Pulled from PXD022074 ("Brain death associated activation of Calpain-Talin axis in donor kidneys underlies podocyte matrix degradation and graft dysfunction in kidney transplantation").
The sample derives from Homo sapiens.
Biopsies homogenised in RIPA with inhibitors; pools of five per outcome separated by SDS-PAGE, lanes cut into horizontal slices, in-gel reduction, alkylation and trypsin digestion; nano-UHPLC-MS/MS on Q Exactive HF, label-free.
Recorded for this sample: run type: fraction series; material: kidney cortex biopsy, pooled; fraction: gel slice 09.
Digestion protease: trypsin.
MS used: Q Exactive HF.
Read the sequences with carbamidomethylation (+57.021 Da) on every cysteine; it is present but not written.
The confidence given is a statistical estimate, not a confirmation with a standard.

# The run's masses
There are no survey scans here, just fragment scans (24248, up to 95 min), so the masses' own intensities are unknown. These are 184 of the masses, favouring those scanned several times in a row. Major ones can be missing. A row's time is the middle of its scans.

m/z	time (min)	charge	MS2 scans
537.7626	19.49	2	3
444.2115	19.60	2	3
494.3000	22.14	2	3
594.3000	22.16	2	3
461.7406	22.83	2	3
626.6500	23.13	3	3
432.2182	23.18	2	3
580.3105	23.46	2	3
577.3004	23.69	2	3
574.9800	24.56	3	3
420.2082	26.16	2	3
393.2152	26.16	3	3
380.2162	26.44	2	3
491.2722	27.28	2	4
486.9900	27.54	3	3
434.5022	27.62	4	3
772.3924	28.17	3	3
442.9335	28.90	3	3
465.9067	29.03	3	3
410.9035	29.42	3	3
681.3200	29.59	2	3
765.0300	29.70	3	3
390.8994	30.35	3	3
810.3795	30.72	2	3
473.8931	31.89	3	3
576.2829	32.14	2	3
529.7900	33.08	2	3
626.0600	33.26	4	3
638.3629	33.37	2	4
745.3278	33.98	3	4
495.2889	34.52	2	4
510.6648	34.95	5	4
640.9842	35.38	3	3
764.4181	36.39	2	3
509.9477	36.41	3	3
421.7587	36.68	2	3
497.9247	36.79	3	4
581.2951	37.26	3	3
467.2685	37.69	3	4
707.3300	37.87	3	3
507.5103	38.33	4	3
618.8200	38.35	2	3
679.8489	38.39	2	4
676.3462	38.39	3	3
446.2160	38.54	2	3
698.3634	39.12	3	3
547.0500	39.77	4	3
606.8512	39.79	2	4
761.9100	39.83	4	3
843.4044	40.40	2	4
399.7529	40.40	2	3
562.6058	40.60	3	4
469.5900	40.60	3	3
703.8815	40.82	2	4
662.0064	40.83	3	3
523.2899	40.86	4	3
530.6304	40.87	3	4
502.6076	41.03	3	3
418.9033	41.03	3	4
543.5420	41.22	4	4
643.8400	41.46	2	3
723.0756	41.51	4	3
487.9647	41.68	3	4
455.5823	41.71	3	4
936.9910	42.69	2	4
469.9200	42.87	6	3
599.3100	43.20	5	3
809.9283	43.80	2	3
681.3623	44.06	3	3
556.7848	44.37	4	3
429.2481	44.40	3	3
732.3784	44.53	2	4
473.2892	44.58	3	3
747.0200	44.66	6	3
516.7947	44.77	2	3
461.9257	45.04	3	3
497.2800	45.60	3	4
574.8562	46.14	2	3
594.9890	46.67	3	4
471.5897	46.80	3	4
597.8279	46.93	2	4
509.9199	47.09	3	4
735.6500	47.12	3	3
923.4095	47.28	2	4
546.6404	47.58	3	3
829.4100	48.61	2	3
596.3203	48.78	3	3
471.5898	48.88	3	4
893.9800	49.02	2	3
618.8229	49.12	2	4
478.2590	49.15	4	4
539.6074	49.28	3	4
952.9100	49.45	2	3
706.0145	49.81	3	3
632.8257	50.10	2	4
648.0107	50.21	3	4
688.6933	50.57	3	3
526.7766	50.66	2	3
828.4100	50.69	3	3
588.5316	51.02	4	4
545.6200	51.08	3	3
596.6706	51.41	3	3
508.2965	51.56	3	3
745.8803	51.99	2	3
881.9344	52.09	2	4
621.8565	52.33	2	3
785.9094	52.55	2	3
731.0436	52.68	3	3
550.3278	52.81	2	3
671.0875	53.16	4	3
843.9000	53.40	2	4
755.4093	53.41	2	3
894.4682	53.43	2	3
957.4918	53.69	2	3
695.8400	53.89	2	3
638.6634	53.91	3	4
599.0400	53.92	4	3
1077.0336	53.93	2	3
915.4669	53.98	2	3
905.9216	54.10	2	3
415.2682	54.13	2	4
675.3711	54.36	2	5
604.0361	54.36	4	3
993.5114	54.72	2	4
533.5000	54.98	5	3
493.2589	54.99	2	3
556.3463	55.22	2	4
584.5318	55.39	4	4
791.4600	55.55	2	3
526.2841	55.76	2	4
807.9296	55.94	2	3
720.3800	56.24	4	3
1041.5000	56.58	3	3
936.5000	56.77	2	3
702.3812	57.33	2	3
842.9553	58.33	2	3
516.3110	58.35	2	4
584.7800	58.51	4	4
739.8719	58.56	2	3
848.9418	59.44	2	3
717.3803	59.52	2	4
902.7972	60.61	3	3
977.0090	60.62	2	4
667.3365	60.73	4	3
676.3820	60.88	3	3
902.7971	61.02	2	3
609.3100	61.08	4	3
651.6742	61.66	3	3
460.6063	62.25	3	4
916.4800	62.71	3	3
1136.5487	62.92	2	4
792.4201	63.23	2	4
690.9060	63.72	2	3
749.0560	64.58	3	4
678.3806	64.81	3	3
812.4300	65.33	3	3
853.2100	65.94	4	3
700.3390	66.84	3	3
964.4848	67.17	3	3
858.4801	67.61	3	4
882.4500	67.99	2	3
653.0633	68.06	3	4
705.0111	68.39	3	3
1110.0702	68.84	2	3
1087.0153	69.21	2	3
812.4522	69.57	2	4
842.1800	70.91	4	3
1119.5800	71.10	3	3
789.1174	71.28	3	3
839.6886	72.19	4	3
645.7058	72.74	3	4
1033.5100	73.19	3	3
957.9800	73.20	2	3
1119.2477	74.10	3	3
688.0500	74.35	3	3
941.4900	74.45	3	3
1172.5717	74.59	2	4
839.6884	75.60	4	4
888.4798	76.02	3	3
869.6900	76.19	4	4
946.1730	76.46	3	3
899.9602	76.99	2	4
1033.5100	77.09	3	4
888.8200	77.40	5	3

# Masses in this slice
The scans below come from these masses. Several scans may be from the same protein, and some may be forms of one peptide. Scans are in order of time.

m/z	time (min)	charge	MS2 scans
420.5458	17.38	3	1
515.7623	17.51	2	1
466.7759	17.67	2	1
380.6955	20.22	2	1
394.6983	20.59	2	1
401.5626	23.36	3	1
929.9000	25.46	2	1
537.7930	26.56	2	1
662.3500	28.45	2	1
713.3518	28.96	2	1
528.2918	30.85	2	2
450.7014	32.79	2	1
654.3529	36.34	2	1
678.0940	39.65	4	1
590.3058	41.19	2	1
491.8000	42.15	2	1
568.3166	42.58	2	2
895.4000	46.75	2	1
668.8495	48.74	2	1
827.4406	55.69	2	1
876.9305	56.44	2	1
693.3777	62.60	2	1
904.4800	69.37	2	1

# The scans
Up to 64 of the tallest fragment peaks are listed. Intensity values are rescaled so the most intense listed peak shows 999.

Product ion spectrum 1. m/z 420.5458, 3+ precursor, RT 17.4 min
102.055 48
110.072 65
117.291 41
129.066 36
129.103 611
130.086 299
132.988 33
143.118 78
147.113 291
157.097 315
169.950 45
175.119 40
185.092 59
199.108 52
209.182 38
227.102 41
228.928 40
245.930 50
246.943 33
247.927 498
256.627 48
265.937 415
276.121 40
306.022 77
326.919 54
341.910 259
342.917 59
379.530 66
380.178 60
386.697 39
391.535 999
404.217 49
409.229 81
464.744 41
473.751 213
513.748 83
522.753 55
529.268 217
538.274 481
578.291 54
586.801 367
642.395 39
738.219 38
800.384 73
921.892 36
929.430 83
Interpreted peaks:
147.11,y(1)
404.22,y(4)
409.23,y(7)^2
473.75,y(8)^2
538.27,y(9)^2
586.80,y(10)^2
391.54,y(10)^3
185.09,b(2)
129.10,y(1)-18
130.09,y(1)-17
464.74,y(8)-18^2
529.27,y(9)-18^2
578.29,y(10)-17^2
157.10,a(2)
102.06,immonium E
Suggested sequence: SPEERKEGAEK
Assignment confidence: 99%
Could also be: nothing close

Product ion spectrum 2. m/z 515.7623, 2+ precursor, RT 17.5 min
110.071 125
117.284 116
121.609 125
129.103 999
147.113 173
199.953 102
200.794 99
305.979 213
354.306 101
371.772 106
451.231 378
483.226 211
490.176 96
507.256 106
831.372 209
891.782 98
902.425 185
Interpreted peaks:
147.11,y(1)
831.37,y(9)
902.43,y(10)
129.10,y(1)-18
507.26,parent-17^2
Suggested sequence: KAGGTGPGEEK
Assignment confidence: 90%
Could also be: nothing close

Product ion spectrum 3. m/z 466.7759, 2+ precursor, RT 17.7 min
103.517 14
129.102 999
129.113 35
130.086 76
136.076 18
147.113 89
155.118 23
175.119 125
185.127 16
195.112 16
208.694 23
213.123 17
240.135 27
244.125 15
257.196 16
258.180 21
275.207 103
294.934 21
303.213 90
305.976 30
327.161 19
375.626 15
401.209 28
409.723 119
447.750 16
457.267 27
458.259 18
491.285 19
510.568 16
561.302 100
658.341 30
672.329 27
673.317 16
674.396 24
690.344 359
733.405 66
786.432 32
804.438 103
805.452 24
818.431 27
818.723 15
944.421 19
Interpreted peaks:
147.11,y(1)
275.21,y(2)
491.29,y(4)
733.41,y(6)
804.44,y(7)
658.34,b(6)
786.43,b(7)
129.10,y(1)-18
130.09,y(1)-17
257.20,y(2)-18
258.18,y(2)-17
213.12,b(4)-17^2
458.26,parent-17^2
Suggested sequence: KALETDKK
Assignment confidence: 99%
Could also be: nothing close

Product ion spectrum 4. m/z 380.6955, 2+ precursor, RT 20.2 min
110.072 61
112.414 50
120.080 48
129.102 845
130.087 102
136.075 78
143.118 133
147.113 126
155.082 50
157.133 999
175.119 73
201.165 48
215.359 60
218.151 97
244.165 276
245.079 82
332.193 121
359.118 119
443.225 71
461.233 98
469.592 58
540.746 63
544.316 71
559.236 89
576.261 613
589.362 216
Interpreted peaks:
147.11,y(1)
218.15,y(2)
332.19,y(3)
461.23,y(4)
576.26,y(5)
129.10,y(1)-18
130.09,y(1)-17
443.23,y(4)-18
559.24,y(5)-17
157.13,a(2)
245.08,internal DE
359.12,internal DEN
Suggested sequence: ALDENAK
Assignment confidence: 99%
Could also be: nothing close

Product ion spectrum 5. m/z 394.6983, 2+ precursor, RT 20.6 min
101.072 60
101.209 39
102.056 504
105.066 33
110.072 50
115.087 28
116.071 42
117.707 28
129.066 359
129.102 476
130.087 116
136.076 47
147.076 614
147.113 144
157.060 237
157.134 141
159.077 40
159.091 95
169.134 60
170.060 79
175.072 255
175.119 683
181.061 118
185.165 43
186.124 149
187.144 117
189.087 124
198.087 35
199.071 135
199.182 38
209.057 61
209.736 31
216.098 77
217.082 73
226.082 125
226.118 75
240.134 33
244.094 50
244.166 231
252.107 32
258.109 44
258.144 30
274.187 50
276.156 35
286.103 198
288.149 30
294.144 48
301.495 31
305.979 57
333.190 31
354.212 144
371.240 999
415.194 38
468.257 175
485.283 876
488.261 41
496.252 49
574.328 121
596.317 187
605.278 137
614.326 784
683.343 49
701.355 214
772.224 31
Interpreted peaks:
175.12,y(1)
274.19,y(2)
371.24,y(3)
485.28,y(4)
614.33,y(5)
701.36,y(6)
175.07,b(2)
354.21,y(3)-17
468.26,y(4)-17
596.32,y(5)-18
683.34,y(6)-18
157.06,b(2)-18
286.10,b(3)-18
147.08,a(2)
189.09,internal SE-28
199.07,internal SE-18
216.10,internal EN-28
217.08,internal SE
226.08,internal EN-18
244.09,internal EN
102.06,immonium E
Suggested sequence: SSENPVR
Assignment confidence: 99%
Could also be: nothing close

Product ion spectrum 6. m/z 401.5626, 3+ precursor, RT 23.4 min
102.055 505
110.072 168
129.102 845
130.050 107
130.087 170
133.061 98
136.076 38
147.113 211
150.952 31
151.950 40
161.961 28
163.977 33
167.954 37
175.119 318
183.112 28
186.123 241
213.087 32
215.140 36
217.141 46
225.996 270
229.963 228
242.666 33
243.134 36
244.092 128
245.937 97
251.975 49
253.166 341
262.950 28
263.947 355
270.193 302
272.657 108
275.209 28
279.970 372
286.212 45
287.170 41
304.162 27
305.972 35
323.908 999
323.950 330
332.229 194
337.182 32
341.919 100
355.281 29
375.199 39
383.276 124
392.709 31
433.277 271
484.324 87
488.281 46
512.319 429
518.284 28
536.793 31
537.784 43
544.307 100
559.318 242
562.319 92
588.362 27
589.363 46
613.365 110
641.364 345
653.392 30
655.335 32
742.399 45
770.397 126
Interpreted peaks:
147.11,y(1)
275.21,y(2)
332.23,y(3)
433.28,y(4)
217.14,y(4)^2
562.32,y(5)
270.19,b(2)
383.28,b(3)
512.32,b(4)
641.36,b(5)
770.40,b(6)
129.10,y(1)-18
130.09,y(1)-17
544.31,y(5)-18
272.66,y(5)-18^2
337.18,y(6)-18^2
536.79,y(9)-17^2
253.17,b(2)-17
355.28,a(3)
484.32,a(4)
613.37,a(5)
287.17,internal TGK
102.06,immonium E
Suggested sequence: LRLEEETGKK
Assignment confidence: 99%
Could also be: nothing close

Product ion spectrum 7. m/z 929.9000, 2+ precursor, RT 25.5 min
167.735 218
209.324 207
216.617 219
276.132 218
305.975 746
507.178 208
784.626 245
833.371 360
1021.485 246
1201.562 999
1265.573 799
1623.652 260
Interpreted peaks:
1021.49,y(9)
1265.57,y(11)
507.18,b(5)
Suggested sequence: SGSM[Oxidation]QSPM[Oxidation]SSQDTSQLR
Assignment confidence: 60%
Could also be: anything else (40%)

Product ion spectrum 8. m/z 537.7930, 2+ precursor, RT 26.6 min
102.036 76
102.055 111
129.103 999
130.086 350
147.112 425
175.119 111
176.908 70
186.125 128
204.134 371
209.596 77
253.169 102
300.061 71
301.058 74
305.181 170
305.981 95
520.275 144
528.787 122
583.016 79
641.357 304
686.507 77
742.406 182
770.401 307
Relative to scan 6, this peptide measures about 128.09 Da lighter. Shared peaks include that scan's b(5), b(6) and y(1). Moved by the same mass: scan 6's y(3) to 204.13 (y(2) here), y(4) to 305.18 (y(3) here).
Interpreted peaks:
147.11,y(1)
204.13,y(2)
305.18,y(3)
641.36,b(5)
770.40,b(6)
129.10,y(1)-18
130.09,y(1)-17
186.13,y(2)-18
253.17,b(2)-17
742.41,a(6)
528.79,parent-18^2
102.06,immonium E
Suggested sequence: LRLEEETGK
Assignment confidence: 98%
Could also be: nothing close

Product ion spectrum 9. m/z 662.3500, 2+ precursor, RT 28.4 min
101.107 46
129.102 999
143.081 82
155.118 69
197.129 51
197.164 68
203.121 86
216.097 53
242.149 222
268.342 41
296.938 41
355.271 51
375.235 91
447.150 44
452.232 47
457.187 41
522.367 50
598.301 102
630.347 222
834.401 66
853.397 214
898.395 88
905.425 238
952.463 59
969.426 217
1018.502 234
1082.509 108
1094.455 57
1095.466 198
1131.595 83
Interpreted peaks:
375.24,y(3)
898.40,y(8)
969.43,y(9)
1082.51,y(10)
598.30,y(11)^2
355.27,b(3)
905.43,y(9)-64
1131.60,y(11)-64
1018.50,b(10)-18
101.11,a(1)
630.35,parent-64^2
Suggested sequence: KLIASM[Oxidation]SSDSLR
Assignment confidence: 90%
Could also be: nothing close

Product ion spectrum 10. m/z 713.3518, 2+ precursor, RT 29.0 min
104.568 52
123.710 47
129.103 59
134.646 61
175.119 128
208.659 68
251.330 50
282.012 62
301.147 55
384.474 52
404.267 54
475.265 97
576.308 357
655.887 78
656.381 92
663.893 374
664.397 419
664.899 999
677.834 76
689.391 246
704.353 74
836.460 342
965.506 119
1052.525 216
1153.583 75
Interpreted peaks:
175.12,y(1)
475.27,y(4)
576.31,y(5)
689.39,y(6)
836.46,y(7)
965.51,y(8)
1052.53,y(9)
1153.58,y(10)
677.83,y(13)^2
704.35,parent-18^2
Suggested sequence: ASGGTSEFITGKDR
Assignment confidence: 99%
Could also be: nothing close

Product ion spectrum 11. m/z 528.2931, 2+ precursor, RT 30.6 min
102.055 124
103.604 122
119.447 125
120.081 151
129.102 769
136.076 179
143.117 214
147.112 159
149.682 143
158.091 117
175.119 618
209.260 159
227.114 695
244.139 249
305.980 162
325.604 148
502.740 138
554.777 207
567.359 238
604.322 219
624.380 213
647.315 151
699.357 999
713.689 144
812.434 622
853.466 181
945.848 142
Interpreted peaks:
175.12,y(1)
699.36,y(6)
812.43,y(7)
244.14,b(2)
567.36,b(5)
624.38,b(6)
158.09,y(1)-17
227.11,b(2)-17
Suggested sequence: SRLPLGPCR
Assignment confidence: 99%
Could also be: nothing close

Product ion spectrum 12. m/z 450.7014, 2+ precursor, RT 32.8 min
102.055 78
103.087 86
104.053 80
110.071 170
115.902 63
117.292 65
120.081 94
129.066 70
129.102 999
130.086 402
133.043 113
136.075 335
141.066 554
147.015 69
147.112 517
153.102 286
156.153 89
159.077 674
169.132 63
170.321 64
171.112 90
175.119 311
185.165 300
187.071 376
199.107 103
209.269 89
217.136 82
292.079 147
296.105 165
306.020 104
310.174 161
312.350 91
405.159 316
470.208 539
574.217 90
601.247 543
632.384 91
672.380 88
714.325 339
Interpreted peaks:
147.11,y(1)
310.17,y(2)
470.21,y(3)
601.25,y(4)
714.33,y(5)
187.07,b(2)
129.10,y(1)-18
130.09,y(1)-17
159.08,a(2)
292.08,internal MC
405.16,internal LMC
102.06,immonium E
104.05,immonium M
133.04,immonium C(cam)
136.08,immonium Y
Suggested sequence: GELMCYK
Assignment confidence: 99%
Could also be: nothing close

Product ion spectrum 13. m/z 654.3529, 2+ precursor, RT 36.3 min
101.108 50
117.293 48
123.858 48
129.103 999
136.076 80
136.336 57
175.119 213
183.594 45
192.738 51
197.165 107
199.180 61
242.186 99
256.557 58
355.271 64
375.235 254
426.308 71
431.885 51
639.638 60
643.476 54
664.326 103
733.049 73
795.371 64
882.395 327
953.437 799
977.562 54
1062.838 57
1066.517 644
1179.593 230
Relative to scan 9, this peptide measures about 15.99 Da lighter. The peaks in common include that scan's b(3) and y(3). Shifted by that mass: scan 9's y(8) to 882.40, y(9) to 953.44, y(10) to 1066.52.
Interpreted peaks:
175.12,y(1)
375.24,y(3)
664.33,y(6)
795.37,y(7)
882.40,y(8)
953.44,y(9)
1066.52,y(10)
1179.59,y(11)
242.19,b(2)
355.27,b(3)
426.31,b(4)
101.11,a(1)
Suggested sequence: KLIASMSSDSLR
Assignment confidence: 99%
Could also be: nothing close

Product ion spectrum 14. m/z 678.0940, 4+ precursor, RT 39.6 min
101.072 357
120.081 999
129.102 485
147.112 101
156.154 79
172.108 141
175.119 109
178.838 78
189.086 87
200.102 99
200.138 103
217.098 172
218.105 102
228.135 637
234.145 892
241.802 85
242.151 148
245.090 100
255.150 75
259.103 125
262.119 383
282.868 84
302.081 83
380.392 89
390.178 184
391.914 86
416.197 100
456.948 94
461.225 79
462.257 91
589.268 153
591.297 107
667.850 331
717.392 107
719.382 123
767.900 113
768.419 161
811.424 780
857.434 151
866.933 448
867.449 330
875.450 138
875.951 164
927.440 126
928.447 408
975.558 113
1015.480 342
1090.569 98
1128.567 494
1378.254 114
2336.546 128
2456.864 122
Interpreted peaks:
147.11,y(1)
234.15,y(2)
462.26,y(4)
591.30,y(5)
719.38,y(6)
975.56,y(8)
1090.57,y(9)
667.85,y(11)^2
717.39,y(12)^2
767.90,y(13)^2
811.42,y(14)^2
875.45,y(15)^2
262.12,b(2)
390.18,b(3)
589.27,b(5)
129.10,y(1)-18
866.93,y(15)-17^2
245.09,b(2)-17
172.11,internal QA-28
189.09,internal ST
200.10,internal QA
200.14,internal NI-28
228.14,internal NI
242.15,internal IQ
259.10,internal SGN
101.07,immonium Q
120.08,immonium F
875.95,y(15)^2 M+1
Suggested sequence: FNQAQSGNIQSTVMLDKQKELDSK
Assignment confidence: 99%
Could also be: nothing close

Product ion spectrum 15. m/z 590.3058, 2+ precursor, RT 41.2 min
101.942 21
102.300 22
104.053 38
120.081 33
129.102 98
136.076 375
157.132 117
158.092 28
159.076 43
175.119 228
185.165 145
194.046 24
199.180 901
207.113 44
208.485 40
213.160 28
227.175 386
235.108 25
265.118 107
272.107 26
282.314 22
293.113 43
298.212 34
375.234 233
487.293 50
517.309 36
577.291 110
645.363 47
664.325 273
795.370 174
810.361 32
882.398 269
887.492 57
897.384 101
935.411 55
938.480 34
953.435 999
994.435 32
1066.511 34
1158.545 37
Relative to scan 13, this peptide measures about 128.09 Da lighter. Recurring here: scan 13's y(1), y(3), y(6), y(7), y(8), y(9) and y(10). Shifted by that mass: that scan's b(3) to 227.18 (b(2) here), b(4) to 298.21 (b(3) here).
Interpreted peaks:
175.12,y(1)
375.23,y(3)
577.29,y(5)
664.33,y(6)
795.37,y(7)
882.40,y(8)
953.44,y(9)
1066.51,y(10)
227.18,b(2)
298.21,b(3)
158.09,y(1)-17
199.18,a(2)
159.08,internal AS
104.05,immonium M
Suggested sequence: LIASMSSDSLR
Assignment confidence: 99%
Could also be: nothing close

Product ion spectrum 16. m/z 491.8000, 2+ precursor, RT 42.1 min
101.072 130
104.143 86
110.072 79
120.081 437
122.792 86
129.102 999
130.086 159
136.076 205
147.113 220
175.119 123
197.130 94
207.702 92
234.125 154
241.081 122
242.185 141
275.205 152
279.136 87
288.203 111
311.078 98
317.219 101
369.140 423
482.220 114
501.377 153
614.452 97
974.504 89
Interpreted peaks:
147.11,y(1)
275.21,y(2)
501.38,y(4)
614.45,y(5)
241.08,b(2)
369.14,b(3)
482.22,b(4)
129.10,y(1)-18
130.09,y(1)-17
101.07,immonium Q
Suggested sequence: [Gln->pyro-Glu]-QEQLLLKK
Assignment confidence: 99%
Could also be: nothing close

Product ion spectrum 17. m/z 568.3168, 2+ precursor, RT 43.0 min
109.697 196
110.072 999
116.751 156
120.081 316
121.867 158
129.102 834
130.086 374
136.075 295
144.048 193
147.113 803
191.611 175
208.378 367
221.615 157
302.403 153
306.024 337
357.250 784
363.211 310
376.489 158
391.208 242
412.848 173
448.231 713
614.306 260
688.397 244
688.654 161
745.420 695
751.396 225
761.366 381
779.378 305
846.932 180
Interpreted peaks:
147.11,y(1)
357.25,y(3)
688.40,y(6)
745.42,y(7)
391.21,b(4)
448.23,b(5)
779.38,b(8)
129.10,y(1)-18
130.09,y(1)-17
614.31,b(7)-18
761.37,b(8)-18
363.21,a(4)
110.07,immonium H
120.08,immonium F
Suggested sequence: [Delta:H(2)C(2)]-LGGHGPSFPLK
Assignment confidence: 40%
Could also be: anything else (60%)

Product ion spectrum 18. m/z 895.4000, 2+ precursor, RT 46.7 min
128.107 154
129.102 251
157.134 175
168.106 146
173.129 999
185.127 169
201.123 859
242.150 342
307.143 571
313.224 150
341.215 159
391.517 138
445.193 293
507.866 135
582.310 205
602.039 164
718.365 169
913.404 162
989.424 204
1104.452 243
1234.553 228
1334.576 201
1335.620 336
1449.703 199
Interpreted peaks:
307.14,y(2)
582.31,y(4)
989.42,y(7)
1104.45,y(8)
201.12,b(2)
445.19,b(4)
129.10,y(1)-18
173.13,a(2)
242.15,internal LQ
Suggested sequence: SLEDLQDEYDFKCK
Assignment confidence: 90%
Could also be: nothing close

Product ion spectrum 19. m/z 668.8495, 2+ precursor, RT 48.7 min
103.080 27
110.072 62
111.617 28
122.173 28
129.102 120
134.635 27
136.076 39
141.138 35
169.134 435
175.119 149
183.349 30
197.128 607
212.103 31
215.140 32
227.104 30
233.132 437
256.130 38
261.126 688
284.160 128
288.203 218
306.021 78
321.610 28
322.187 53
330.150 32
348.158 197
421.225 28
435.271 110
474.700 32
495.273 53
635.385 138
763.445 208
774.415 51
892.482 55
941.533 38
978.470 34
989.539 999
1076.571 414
Interpreted peaks:
175.12,y(1)
322.19,y(2)
435.27,y(3)
635.39,y(5)
763.45,y(6)
892.48,y(7)
989.54,y(8)
495.27,y(8)^2
1076.57,y(9)
261.13,b(2)
348.16,b(3)
197.13,b(2)-64
284.16,b(3)-64
330.15,b(3)-18
233.13,a(2)
227.10,internal PE
Suggested sequence: M[Oxidation]LSPEQTVIFR
Assignment confidence: 99%
Could also be: nothing close

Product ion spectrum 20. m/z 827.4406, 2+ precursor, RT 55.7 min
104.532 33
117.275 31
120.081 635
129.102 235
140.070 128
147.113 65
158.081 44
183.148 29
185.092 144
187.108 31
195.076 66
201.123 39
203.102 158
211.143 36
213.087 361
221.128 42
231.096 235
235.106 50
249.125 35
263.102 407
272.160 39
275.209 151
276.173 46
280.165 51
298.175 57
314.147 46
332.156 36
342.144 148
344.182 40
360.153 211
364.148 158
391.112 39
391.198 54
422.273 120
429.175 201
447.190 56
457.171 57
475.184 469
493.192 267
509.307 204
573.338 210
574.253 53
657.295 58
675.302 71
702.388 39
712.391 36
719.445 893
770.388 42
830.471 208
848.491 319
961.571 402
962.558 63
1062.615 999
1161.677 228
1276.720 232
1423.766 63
Interpreted peaks:
147.11,y(1)
275.21,y(2)
422.27,y(3)
509.31,y(4)
719.45,y(6)
848.49,y(7)
961.57,y(8)
1062.62,y(9)
1161.68,y(10)
1276.72,y(11)
1423.77,y(12)
712.39,y(12)^2
231.10,b(2)
493.19,b(4)
129.10,y(1)-18
830.47,y(7)-18
213.09,b(2)-18
360.15,b(3)-18
475.18,b(4)-18
574.25,b(5)-18
675.30,b(6)-18
203.10,a(2)
183.15,internal PL-28
201.12,internal VT
211.14,internal PL
221.13,internal TF-28
235.11,internal SF
249.13,internal TF
263.10,internal FD
280.17,internal PLS-18
298.18,internal PLS
344.18,internal TLE
364.15,internal TFD
573.34,internal PLSFK
120.08,immonium F
Suggested sequence: ETFDVTLEPLSFKK
Assignment confidence: 99%
Could also be: nothing close

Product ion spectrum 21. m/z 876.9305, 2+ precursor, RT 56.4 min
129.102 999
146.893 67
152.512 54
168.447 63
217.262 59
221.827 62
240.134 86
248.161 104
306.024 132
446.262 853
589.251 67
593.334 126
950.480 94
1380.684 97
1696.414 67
Interpreted peaks:
248.16,y(2)
446.26,y(4)
593.33,y(5)
950.48,y(8)
1380.68,y(12)
589.25,b(5)
129.10,y(1)-18
Suggested sequence: DEKTDTLEDLFPTTK
Assignment confidence: 90%
Could also be: nothing close

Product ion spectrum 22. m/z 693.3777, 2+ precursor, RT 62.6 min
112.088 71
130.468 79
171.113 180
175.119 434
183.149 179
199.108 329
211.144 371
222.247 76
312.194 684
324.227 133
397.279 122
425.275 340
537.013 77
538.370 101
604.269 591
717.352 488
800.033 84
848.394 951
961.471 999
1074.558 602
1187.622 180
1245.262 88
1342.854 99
Interpreted peaks:
175.12,y(1)
604.27,y(5)
717.35,y(6)
848.39,y(7)
961.47,y(8)
1074.56,y(9)
199.11,b(2)
312.19,b(3)
425.28,b(4)
171.11,a(2)
397.28,a(4)
183.15,internal PL-28
211.14,internal PL
324.23,internal PLL
112.09,immonium R-17
Suggested sequence: TPLLLMLGQEDR
Assignment confidence: 99%
Could also be: nothing close

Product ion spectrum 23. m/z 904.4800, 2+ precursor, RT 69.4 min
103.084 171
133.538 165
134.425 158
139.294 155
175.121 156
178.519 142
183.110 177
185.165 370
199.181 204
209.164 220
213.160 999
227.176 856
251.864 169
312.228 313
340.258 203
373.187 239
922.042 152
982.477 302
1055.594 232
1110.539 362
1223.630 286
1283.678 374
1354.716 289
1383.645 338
Interpreted peaks:
175.12,y(1)
982.48,y(8)
1110.54,y(9)
1223.63,y(10)
1383.65,y(11)
213.16,b(2)
312.23,b(3)
185.17,a(2)
Suggested sequence: VLVLCLQQMNSFLSR
Assignment confidence: 99%
Could also be: nothing close

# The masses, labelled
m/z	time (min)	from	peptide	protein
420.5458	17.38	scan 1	SPEERKEGAEK	EXOC3
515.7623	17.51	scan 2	KAGGTGPGEEK	APEH
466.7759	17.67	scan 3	KALETDKK	EXOC3
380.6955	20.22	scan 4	ALDENAK	SHTN1
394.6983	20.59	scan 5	SSENPVR	F13A1
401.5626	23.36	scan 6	LRLEEETGKK	SLC22A2
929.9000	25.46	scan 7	SGSM[Oxidation]QSPM[Oxidation]SSQDTSQLR (uncertain)	VWA5A, if the peptide is right
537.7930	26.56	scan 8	LRLEEETGK	SLC22A2
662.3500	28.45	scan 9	KLIASM[Oxidation]SSDSLR	F13A1
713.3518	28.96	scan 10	ASGGTSEFITGKDR	VWA5A
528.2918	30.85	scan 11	SRLPLGPCR	SLC22A2
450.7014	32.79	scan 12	GELMCYK	VWA5A
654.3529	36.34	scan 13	KLIASMSSDSLR	F13A1
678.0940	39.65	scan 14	FNQAQSGNIQSTVMLDKQKELDSK	STAT1
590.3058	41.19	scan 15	LIASMSSDSLR	F13A1
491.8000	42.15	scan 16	[Gln->pyro-Glu]-QEQLLLKK	STAT1
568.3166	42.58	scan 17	[Delta:H(2)C(2)]-LGGHGPSFPLK (only a guess)	XRCC5, if the peptide is right
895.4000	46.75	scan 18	SLEDLQDEYDFKCK	STAT1
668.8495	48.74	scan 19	M[Oxidation]LSPEQTVIFR	VWA5A
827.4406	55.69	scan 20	ETFDVTLEPLSFKK	F13A1
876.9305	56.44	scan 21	DEKTDTLEDLFPTTK	XRCC5
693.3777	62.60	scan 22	TPLLLMLGQEDR	APEH
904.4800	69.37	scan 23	VLVLCLQQMNSFLSR	EXOC3

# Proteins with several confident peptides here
- Scans 1, 3 and 23: 3 peptides of Exocyst complex component 3 (EXOC3, O60645). These scans cover residues 397-404, 450-464 and 619-629 of its 745 residues.
- Scans 2 and 22: 2 peptides of Acylamino-acid-releasing enzyme (APEH, P13798). These scans cover residues 108-118 and 665-676 of its 732 residues.
- Scans 5, 9, 13, 15 and 20: 4 peptides of Coagulation factor XIII A chain (F13A1, P00488). These scans cover residues 305-311, 572-585 and 705-716 of its 732 residues.
- Scans 6, 8 and 11: 3 peptides of Solute carrier family 22 member 2 (SLC22A2, O15244). These scans cover residues 115-123 and 321-330 of its 555 residues.
- Scans 10, 12 and 19: 3 peptides of von Willebrand factor A domain-containing protein 5A (VWA5A, O00534). These scans cover residues 436-449, 483-493 and 645-651 of its 786 residues. Scan 7 may belong here too.
- Scans 14, 16 and 18: 3 peptides of Signal transducer and activator of transcription 1-alpha/beta (STAT1, P42224). These scans cover residues 122-145, 162-175 and 194-201 of its 750 residues.